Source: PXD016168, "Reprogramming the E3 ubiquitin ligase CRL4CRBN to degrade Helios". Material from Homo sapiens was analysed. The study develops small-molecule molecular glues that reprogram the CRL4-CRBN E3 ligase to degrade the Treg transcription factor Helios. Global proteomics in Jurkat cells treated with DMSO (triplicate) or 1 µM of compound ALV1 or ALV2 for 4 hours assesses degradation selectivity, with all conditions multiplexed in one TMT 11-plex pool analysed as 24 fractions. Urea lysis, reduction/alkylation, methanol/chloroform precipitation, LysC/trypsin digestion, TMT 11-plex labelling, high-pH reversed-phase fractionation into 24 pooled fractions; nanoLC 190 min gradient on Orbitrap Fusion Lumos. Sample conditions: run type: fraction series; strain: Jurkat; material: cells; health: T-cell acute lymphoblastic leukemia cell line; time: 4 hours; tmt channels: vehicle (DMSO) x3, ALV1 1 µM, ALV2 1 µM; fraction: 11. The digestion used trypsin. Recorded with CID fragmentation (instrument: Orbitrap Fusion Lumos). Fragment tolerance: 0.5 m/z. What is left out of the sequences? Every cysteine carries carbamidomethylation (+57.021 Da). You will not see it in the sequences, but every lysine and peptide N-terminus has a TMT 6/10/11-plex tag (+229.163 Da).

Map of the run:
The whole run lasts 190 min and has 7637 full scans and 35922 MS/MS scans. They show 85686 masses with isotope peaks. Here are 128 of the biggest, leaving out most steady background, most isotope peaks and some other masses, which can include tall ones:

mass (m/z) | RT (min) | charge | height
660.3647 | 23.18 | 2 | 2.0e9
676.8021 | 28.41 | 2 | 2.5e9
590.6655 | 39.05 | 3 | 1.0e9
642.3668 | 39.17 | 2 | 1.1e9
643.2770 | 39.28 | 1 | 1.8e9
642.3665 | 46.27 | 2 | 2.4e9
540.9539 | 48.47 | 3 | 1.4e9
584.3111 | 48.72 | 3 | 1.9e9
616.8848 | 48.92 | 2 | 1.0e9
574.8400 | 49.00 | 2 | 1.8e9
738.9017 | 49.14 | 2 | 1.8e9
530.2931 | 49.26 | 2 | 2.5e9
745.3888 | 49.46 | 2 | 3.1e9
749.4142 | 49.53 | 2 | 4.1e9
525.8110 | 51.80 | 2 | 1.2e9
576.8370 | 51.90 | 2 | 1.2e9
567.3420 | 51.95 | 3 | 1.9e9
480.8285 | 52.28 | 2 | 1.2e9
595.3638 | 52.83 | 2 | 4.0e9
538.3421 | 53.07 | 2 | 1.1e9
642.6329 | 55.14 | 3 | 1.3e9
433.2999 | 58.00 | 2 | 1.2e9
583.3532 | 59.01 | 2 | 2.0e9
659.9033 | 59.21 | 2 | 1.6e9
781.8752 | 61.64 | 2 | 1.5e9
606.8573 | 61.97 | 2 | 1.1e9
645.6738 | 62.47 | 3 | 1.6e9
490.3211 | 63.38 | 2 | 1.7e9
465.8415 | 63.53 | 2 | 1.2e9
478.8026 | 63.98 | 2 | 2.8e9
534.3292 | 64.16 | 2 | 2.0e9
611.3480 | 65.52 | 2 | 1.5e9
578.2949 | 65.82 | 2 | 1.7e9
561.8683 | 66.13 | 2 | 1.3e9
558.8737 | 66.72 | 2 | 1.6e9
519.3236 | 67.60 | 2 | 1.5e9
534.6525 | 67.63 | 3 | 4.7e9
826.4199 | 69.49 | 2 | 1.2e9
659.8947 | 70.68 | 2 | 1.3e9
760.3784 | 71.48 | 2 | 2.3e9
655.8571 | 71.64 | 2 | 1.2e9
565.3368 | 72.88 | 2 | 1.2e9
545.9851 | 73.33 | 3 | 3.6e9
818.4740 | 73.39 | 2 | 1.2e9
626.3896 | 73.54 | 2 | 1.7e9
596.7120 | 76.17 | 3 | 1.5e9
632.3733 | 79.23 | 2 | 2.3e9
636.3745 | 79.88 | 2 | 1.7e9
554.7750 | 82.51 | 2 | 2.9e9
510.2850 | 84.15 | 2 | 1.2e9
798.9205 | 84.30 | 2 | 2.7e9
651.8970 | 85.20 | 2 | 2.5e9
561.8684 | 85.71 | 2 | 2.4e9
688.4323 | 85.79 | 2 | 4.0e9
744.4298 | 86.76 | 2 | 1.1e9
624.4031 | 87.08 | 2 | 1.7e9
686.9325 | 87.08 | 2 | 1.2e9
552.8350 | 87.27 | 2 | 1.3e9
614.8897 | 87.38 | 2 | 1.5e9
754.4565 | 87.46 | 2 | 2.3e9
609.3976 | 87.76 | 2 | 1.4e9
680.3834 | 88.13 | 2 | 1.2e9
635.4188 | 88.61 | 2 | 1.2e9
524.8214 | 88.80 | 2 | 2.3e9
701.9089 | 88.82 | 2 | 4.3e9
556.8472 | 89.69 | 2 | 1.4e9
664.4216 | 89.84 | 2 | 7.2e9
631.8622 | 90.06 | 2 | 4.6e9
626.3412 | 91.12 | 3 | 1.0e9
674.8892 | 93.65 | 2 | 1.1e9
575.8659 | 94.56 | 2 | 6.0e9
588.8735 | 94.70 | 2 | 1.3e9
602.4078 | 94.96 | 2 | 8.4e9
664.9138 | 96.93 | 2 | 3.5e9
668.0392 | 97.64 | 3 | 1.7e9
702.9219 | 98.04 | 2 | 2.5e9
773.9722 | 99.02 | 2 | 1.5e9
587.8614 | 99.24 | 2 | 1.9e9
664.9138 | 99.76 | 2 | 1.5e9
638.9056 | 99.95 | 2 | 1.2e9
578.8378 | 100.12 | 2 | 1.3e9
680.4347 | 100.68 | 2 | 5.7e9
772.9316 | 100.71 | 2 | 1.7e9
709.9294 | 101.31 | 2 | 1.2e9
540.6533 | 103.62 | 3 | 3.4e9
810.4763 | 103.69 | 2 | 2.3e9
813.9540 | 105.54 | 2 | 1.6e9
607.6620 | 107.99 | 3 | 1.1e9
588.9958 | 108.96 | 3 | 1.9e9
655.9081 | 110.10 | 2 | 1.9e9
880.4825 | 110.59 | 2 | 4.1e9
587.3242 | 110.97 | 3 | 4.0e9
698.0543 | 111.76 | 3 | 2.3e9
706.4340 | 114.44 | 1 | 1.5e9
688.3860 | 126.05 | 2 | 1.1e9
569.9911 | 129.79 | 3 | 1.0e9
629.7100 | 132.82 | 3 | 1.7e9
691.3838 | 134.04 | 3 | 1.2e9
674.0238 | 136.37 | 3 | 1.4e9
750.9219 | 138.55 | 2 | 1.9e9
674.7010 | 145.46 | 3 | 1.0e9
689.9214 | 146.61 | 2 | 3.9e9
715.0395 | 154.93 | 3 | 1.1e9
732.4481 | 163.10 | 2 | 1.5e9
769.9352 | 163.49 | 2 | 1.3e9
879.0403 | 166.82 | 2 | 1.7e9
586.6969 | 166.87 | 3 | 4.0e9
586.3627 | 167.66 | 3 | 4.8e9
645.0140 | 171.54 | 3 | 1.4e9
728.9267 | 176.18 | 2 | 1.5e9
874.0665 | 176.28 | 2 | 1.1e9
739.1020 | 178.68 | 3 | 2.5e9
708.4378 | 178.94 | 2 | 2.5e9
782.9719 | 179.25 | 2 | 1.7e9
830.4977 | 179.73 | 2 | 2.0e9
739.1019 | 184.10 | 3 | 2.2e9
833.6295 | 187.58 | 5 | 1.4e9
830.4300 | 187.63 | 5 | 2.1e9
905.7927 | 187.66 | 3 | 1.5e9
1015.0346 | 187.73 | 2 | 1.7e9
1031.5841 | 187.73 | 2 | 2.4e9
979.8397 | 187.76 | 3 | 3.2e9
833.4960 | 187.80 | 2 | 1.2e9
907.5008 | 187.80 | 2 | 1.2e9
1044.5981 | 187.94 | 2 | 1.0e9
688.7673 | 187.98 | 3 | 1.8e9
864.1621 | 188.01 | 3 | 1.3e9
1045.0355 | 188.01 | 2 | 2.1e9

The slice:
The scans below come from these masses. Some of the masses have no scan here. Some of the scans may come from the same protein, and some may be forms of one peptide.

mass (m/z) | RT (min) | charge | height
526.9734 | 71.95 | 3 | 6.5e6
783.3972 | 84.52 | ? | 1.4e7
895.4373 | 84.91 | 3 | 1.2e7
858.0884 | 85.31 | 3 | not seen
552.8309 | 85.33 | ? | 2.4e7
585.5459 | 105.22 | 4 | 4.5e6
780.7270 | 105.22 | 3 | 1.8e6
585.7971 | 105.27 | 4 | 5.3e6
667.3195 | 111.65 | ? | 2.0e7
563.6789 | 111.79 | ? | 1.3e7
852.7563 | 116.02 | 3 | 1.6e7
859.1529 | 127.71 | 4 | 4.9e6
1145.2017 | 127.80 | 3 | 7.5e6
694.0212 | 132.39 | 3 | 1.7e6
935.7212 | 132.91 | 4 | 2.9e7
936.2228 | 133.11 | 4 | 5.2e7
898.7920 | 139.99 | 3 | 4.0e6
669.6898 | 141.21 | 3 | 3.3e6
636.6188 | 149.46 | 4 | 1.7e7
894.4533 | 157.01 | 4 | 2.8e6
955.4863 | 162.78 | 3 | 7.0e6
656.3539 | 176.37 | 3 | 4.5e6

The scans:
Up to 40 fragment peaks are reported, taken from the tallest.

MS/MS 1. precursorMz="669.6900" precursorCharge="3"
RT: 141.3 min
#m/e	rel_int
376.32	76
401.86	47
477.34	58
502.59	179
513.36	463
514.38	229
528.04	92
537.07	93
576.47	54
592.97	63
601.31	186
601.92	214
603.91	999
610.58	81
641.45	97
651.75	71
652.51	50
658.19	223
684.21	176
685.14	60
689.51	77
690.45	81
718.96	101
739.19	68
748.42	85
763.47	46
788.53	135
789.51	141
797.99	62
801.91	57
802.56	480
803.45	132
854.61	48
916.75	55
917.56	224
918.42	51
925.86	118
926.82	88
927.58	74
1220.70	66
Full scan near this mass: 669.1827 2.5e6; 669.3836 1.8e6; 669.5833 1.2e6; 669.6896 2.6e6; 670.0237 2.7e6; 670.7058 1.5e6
Interpretation: QMSLLNSSEFQPQIR
Confidence: 99%
What each peak is: b7^2 502.59 | y4 513.36 | b8-18^2 537.07 | b3 576.47 | b9-18^2 601.31 | b9^2 610.58 | y5 641.45 | b10^2 684.21 | b4 689.51 | b11-18^2 739.19 | y6 788.53 | b5 802.56 | b5 13C 803.45 | y7 917.56 | y7 13C 918.42

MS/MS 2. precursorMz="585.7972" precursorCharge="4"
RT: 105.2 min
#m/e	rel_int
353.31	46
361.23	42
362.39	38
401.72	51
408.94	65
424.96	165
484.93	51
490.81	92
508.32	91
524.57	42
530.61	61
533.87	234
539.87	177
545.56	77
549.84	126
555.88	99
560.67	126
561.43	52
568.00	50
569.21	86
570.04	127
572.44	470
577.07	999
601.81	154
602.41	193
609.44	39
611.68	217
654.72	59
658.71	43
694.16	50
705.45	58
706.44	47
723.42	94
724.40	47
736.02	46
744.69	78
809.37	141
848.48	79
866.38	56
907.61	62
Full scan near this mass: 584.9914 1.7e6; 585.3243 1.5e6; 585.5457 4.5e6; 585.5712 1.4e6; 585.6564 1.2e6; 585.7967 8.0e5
Interpretation: DHIEDHLLPSTENTFWR selected as M+1
Confidence: 99%
What each peak is: y2 361.23 | y3 508.32 | b12^3 539.87 | y9^2 569.21 | b8^2 601.81 | y4 609.44 | b14^3 611.68 | b10^2 694.16 | y5 723.42 | b11^2 744.69 | b12^2 809.37

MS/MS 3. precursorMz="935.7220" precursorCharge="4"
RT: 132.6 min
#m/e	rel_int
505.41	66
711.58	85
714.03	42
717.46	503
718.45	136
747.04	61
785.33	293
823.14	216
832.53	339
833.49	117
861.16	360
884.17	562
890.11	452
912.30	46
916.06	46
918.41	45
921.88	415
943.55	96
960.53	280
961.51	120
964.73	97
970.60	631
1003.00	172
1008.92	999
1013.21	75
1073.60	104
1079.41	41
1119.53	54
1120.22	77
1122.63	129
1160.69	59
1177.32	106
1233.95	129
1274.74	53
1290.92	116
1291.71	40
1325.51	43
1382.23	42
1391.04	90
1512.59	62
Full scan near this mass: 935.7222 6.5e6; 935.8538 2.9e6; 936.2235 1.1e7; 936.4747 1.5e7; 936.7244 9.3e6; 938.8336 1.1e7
Interpretation: GSDAVGAHNVFHPLTYEGGVDLNSIQDPDEK
Confidence: 90%
What each peak is: y2 505.41 | b12^2 711.58 | b19^3 714.03 | y4 717.46 | y4 13C 718.45 | b20^3 747.04 | b21^3 785.33 | b22^3 823.14 | y5 832.53 | y5 13C 833.49 | b23^3 861.16 | b24^3 890.11 | y6-17 943.55 | y6 960.53 | y6 13C 961.51 | b26^3 970.60 | b27^3 or y25^3 1008.92 | b17^2 1013.21 | y7 1073.60 | b30^3 1122.63 | y8 1160.69 | b21^2 1177.32 | b22^2 1233.95 | y9 1274.74 | b23^2 1290.92 | b25^2 1391.04

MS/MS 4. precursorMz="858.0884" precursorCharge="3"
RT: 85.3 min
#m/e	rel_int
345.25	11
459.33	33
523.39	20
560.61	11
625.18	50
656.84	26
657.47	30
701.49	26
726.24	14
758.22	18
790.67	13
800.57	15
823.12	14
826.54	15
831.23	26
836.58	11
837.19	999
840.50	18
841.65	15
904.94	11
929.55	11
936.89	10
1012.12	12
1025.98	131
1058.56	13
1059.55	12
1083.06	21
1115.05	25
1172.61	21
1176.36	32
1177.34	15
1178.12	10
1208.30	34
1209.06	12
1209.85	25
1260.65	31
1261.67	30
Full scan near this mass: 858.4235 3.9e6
Interpretation: DGGIEVEESDEFIREDM(ox)K
Confidence: 90%
What each peak is: b1 345.25 | b3 459.33 | y2 523.39 | y8^2 656.84 | b5 701.49 | b7 929.55 | b8 1058.56 | b10 1260.65 | b10 13C 1261.67

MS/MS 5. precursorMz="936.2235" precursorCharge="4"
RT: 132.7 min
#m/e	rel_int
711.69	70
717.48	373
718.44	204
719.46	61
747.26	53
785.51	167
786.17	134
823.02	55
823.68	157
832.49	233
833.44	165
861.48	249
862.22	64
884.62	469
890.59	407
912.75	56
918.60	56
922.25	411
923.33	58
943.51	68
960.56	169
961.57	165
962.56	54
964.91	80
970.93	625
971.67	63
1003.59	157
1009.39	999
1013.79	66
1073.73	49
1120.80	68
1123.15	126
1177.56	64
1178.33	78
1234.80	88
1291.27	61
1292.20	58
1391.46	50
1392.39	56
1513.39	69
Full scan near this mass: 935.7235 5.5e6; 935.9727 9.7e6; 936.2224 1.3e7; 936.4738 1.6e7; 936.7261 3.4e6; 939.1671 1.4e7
Interpretation: GSDAVGAHNVFHPLTYEGGVDLNSIQDPDEK selected as M+2
Confidence: 85%
What each peak is: b12^2 711.69 | y4 717.48 | y4 13C 718.44 | b21^3 785.51 | y5 832.49 | y6-17 943.51 | y6 960.56 | y7 1073.73 | y29^3 1123.15

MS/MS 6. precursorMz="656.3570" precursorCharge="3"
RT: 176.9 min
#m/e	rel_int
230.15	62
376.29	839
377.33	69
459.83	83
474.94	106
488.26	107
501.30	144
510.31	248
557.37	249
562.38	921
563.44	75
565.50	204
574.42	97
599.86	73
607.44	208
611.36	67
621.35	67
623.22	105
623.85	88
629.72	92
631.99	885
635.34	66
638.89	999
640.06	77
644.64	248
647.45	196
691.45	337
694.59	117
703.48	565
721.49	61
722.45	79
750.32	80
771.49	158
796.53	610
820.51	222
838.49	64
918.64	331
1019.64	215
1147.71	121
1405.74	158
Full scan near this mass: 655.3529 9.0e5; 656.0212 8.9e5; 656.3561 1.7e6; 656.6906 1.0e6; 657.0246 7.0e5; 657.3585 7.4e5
Interpretation: DVIVDFTQEEWK
Confidence: 99%
What each peak is: y1 376.29 | y1 13C 377.33 | b6^2 459.83 | y5^2 474.94 | b7-18^2 501.30 | b7^2 510.31 | b3 557.37 | y2 562.38 | y2 13C 563.44 | b8-18^2 565.50 | b8^2 574.42 | b9^2 638.89 | y8-18^2 647.45 | y3 691.45 | b10-18^2 694.59 | b10^2 703.48 | b5 771.49 | b11^2 796.53 | y4 820.51 | b6 918.64 | b7 1019.64 | b8 1147.71 | b10 1405.74

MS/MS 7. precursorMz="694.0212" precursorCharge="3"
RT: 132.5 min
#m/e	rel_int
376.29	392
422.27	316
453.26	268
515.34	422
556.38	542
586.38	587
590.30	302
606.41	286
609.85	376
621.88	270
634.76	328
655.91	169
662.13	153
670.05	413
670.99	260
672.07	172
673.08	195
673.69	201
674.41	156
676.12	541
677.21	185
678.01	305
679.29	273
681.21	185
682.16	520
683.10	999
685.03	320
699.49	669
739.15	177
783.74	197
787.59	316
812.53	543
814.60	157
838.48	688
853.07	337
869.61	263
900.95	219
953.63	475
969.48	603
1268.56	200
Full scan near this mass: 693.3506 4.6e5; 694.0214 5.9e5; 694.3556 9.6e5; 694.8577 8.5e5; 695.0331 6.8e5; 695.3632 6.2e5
Interpretation: VADAILGNQMFTHYDR
Confidence: 99%
What each peak is: y3 453.26 | b3 515.34 | b9^2 556.38 | b4 586.38 | y4 590.30 | y9^2 606.41 | b10^2 621.88 | y10^2 634.76 | y5-17 674.41 | b5 699.49 | y13^2 783.74 | b6 812.53 | b13^2 814.60 | y6 838.48 | b7 869.61 | b15^2 953.63 | y7 969.48 | y10 1268.56

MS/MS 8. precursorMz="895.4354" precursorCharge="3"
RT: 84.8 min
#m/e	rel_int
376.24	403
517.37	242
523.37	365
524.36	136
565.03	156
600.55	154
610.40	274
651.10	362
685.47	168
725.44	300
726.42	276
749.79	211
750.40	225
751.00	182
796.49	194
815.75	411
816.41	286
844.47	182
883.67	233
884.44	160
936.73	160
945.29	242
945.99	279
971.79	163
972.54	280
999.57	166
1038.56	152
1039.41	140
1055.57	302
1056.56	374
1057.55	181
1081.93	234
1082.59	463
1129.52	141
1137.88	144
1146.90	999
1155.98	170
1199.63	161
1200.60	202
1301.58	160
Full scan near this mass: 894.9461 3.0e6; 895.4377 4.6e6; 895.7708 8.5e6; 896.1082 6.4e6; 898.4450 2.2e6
Interpretation: SEAPAENEAATSELGDSADSFK
Confidence: 99%
What each peak is: y1 376.24 | b3 517.37 | y2 523.37 | y2 13C 524.36 | y3 610.40 | b11^2 651.10 | b5 or b12-18^2 685.47 | y4 725.44 | y5 796.49 | b14^2 815.75 | b17^2 945.29 | y8 1055.57 | b20^2 1081.93 | b10 1199.63

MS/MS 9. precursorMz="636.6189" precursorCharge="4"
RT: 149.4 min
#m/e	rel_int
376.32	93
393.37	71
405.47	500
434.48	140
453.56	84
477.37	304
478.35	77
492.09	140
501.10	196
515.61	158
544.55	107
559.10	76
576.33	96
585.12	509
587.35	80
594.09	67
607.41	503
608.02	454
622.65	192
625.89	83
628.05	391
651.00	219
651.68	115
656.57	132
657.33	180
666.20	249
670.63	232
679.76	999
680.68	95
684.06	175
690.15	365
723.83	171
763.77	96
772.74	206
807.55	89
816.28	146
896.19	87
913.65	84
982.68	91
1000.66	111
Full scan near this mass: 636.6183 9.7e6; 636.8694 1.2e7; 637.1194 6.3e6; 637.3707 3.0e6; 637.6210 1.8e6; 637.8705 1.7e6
Interpretation: no reliable match

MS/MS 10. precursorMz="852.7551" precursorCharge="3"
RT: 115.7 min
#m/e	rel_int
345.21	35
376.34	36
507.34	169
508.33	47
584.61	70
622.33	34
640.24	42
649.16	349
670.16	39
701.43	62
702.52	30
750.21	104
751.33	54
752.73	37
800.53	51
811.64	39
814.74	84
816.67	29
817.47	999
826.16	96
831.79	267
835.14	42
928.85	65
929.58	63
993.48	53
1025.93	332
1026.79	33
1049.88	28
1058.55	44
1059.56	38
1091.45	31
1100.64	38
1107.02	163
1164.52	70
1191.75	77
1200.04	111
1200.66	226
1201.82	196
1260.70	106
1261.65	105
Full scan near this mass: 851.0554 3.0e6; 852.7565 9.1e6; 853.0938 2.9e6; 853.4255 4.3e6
Relative to scan 4, the neutral mass is about 16.00 Da lighter. Recurring here: that scan's b1, b5, b7, b8 and b10. Moved by the same mass, divided by the ion's charge: that scan's y2 to 507.34, y8^2 to 649.16.
Interpretation: DGGIEVEESDEFIREDMK
Confidence: 99%
What each peak is: b1 345.21 | y1 376.34 | y2 507.34 | y2 13C 508.33 | y7^2 584.61 | y8^2 649.16 | b5 701.43 | b5 13C 702.52 | y10^2 750.21 | b6 800.53 | y11^2 814.74 | b7 929.58 | b16^2 1025.93 | b8 1058.55 | y17^2 1107.02 | b10 1260.70 | b10 13C 1261.65

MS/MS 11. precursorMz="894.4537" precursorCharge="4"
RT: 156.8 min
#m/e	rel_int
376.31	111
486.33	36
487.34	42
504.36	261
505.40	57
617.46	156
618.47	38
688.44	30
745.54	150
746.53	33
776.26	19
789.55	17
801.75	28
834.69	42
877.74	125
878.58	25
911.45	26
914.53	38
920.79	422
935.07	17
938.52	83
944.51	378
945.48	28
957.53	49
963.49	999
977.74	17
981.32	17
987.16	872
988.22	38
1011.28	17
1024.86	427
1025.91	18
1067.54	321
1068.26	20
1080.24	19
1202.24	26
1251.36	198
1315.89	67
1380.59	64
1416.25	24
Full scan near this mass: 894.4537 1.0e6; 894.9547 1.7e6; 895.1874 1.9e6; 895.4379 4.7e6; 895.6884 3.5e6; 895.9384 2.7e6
Interpretation: TIQHVEVFCYASQDLHEDVEEAGALQK
Confidence: 90%
What each peak is: y1 376.31 | y2-18 486.33 | y2-17 487.34 | y2 504.36 | y2 13C 505.40 | y3 617.46 | y3 13C 618.47 | y4 688.44 | y5 745.54 | y5 13C 746.53 | b20^3 877.74 | b21^3 920.79 | b22-18^3 or b22-17^3 938.52 | b22^3 944.51 | b23^3 963.49 | b24^3 987.16 | b25^3 1024.86 | b26^3 1067.54 | b19^2 1251.36 | b20^2 1315.89

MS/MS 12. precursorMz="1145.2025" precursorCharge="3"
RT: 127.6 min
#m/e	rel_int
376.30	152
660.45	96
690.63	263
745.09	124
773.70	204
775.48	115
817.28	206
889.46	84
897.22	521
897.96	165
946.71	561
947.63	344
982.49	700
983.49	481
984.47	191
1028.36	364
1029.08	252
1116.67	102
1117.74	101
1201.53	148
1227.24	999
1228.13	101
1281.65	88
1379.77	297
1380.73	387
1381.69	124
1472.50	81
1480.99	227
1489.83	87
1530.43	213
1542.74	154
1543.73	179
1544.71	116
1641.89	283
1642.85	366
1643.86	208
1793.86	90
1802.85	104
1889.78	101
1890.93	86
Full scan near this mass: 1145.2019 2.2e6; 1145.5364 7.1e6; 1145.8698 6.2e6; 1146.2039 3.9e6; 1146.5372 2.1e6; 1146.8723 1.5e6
Interpretation: SCYNDLPSNVYVCSGPDCGLGNDNAVK
Confidence: 99%
What each peak is: y1 376.30 | y4 660.45 | b10^2 690.63 | y12^2 745.09 | y13^2 773.70 | y5 775.48 | y14^2 817.28 | y6 889.46 | y15^2 897.22 | y16^2 or y7 946.71 | b6 982.49 | b6 13C 983.49 | y17^2 1028.36 | y9 1116.67 | b10 1379.77 | b11 1542.74 | b11 13C 1543.73 | b12 1641.89

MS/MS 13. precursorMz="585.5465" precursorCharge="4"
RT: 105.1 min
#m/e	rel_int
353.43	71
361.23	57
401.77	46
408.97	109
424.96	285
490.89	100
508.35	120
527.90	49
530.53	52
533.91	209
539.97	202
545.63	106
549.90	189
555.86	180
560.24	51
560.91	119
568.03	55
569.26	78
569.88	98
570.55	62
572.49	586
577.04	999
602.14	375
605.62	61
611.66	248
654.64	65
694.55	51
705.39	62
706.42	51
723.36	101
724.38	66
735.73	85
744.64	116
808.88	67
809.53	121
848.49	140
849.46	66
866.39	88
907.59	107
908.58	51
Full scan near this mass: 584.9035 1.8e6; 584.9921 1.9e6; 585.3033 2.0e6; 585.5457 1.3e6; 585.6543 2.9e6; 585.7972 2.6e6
Interpretation: DHIEDHLLPSTENTFWR
Confidence: 99%
What each peak is: y2 361.23 | y3 508.35 | b7^2 545.63 | y9^2 569.26 | b8^2 602.14 | b14^3 611.66 | y5-18 705.39 | y5 723.36 | b11^2 744.64 | b13^2 866.39 | b14-18^2 907.59

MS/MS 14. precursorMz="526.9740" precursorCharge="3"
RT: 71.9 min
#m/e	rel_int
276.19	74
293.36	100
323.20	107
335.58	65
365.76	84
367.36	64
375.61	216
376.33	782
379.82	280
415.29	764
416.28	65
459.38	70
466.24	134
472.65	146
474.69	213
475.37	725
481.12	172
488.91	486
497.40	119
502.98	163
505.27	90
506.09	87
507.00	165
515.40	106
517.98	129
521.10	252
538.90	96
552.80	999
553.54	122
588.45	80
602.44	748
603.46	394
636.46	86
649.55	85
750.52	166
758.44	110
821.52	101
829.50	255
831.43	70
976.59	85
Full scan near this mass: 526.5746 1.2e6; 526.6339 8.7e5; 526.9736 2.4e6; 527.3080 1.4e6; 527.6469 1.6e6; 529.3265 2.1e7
Interpretation: YHDLAFQVK
Confidence: 99%
What each peak is: b3^2 323.20 | y1 376.33 | b4^2 379.82 | b5^2 415.29 | y2 475.37 | b6^2 488.91 | p-18^3 521.10 | b7^2 552.80 | b8^2 602.44 | y3 603.46 | y4 750.52 | b4 758.44 | y5 821.52 | b5 829.50 | b6 976.59

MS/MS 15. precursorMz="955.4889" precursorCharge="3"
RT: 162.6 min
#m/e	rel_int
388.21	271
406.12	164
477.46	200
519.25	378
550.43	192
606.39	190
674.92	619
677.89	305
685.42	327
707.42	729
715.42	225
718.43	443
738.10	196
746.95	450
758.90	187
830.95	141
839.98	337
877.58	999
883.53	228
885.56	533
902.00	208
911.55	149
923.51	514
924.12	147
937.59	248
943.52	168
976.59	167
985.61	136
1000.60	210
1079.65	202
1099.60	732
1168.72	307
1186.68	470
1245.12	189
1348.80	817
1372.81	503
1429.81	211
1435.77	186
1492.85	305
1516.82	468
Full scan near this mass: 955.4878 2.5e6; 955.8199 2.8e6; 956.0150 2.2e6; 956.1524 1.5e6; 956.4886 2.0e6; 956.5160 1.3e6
Interpretation: GDSPVTVDVSWGSPDCVGLTETK
Confidence: 99%
What each peak is: y2 477.46 | b9^2 550.43 | y3 606.39 | y10^2 674.92 | b11-18^2 677.89 | b5 685.42 | y4 707.42 | b12^2 715.42 | y11^2 718.43 | y12-18^2 738.10 | y12^2 746.95 | b13^2 758.90 | y13-18^2 830.95 | y13^2 839.98 | y6 877.58 | y14^2 883.53 | b7 885.56 | y15-18^2 924.12 | y7 976.59 | b17-18^2 985.61 | b8 1000.60 | b19^2 1079.65 | b9 1099.60 | b10-18 1168.72 | b10 1186.68 | b22^2 1245.12 | y10 1348.80 | b11 1372.81 | b12 1429.81 | y11 1435.77 | y12 1492.85 | b13 1516.82

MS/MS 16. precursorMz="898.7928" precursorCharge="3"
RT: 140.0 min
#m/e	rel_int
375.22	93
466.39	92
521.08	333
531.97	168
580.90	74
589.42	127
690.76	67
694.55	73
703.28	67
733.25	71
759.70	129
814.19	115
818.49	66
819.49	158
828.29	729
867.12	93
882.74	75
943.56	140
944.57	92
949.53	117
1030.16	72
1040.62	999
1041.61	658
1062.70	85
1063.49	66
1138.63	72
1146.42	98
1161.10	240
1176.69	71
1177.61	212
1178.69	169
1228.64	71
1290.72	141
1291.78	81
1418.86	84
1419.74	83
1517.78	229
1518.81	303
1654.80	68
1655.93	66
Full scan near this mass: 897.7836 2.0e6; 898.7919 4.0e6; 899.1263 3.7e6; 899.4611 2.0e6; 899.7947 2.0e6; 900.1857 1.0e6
Interpretation: SSPETSMLLDQVHPPINEDSLR
Confidence: 99%
What each peak is: y3 375.22 | y9^2 521.08 | b8^2 531.97 | y10^2 589.42 | y12^2 703.28 | y6 733.25 | b12^2 759.70 | b6 818.49 | b13^2 828.29 | y8 943.56 | y8 13C 944.57 | b7 949.53 | y9 1040.62 | y9 13C 1041.61 | b8 1062.70 | y20^2 1146.42 | y10 1177.61 | y10 13C 1178.69 | b10 1290.72 | b10 13C 1291.78 | b11 1418.86 | b11 13C 1419.74 | b12 1517.78 | b13 1654.80 | b13 13C 1655.93

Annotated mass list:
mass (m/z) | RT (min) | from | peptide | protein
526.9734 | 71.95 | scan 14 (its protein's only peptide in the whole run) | YHDLAFQVK | CIC (rests on one peptide)
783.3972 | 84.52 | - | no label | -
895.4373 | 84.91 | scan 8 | SEAPAENEAATSELGDSADSFK | C2CD3
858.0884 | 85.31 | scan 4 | DGGIEVEESDEFIREDM(ox)K | STIM2
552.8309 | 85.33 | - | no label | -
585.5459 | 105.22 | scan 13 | DHIEDHLLPSTENTFWR | C2CD3
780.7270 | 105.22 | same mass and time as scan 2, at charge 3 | DHIEDHLLPSTENTFWR selected as M+1 | C2CD3
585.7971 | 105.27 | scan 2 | DHIEDHLLPSTENTFWR selected as M+1 | C2CD3
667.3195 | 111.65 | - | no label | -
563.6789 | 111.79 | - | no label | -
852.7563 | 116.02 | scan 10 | DGGIEVEESDEFIREDMK | STIM2
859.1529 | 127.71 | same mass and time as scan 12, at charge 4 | SCYNDLPSNVYVCSGPDCGLGNDNAVK | CHM
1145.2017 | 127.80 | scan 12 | SCYNDLPSNVYVCSGPDCGLGNDNAVK | CHM
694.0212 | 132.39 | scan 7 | VADAILGNQMFTHYDR | CLTC
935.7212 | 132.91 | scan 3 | GSDAVGAHNVFHPLTYEGGVDLNSIQDPDEK | NSMAF
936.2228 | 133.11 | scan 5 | GSDAVGAHNVFHPLTYEGGVDLNSIQDPDEK selected as M+2 | NSMAF
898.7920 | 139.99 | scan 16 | SSPETSMLLDQVHPPINEDSLR | C2CD3
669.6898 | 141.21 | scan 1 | QMSLLNSSEFQPQIR | C2CD3
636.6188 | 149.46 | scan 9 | no label | -
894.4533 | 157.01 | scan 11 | TIQHVEVFCYASQDLHEDVEEAGALQK | CHM
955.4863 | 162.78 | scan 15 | GDSPVTVDVSWGSPDCVGLTETK | STIM2
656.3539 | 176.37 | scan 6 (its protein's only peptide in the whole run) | DVIVDFTQEEWK | ZNF184 (rests on one peptide)

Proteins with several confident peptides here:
- Scans 1, 2, 8, 13 and 16: 4 peptides of C2 domain-containing protein 3 (C2CD3, Q4AC94). These scans cover residues 280-294, 338-359, 374-390 and 2205-2226 of its 2353 residues.
- Scans 4, 10 and 15: 2 peptides of Stromal interaction molecule 2 (STIM2, Q9P246). These scans cover residues 84-101 and 638-660 of its 746 residues.
- Scans 11 and 12: 2 peptides of Rab proteins geranylgeranyltransferase component A 1 (CHM, P24386). These scans cover residues 94-120 and 563-589 of its 653 residues.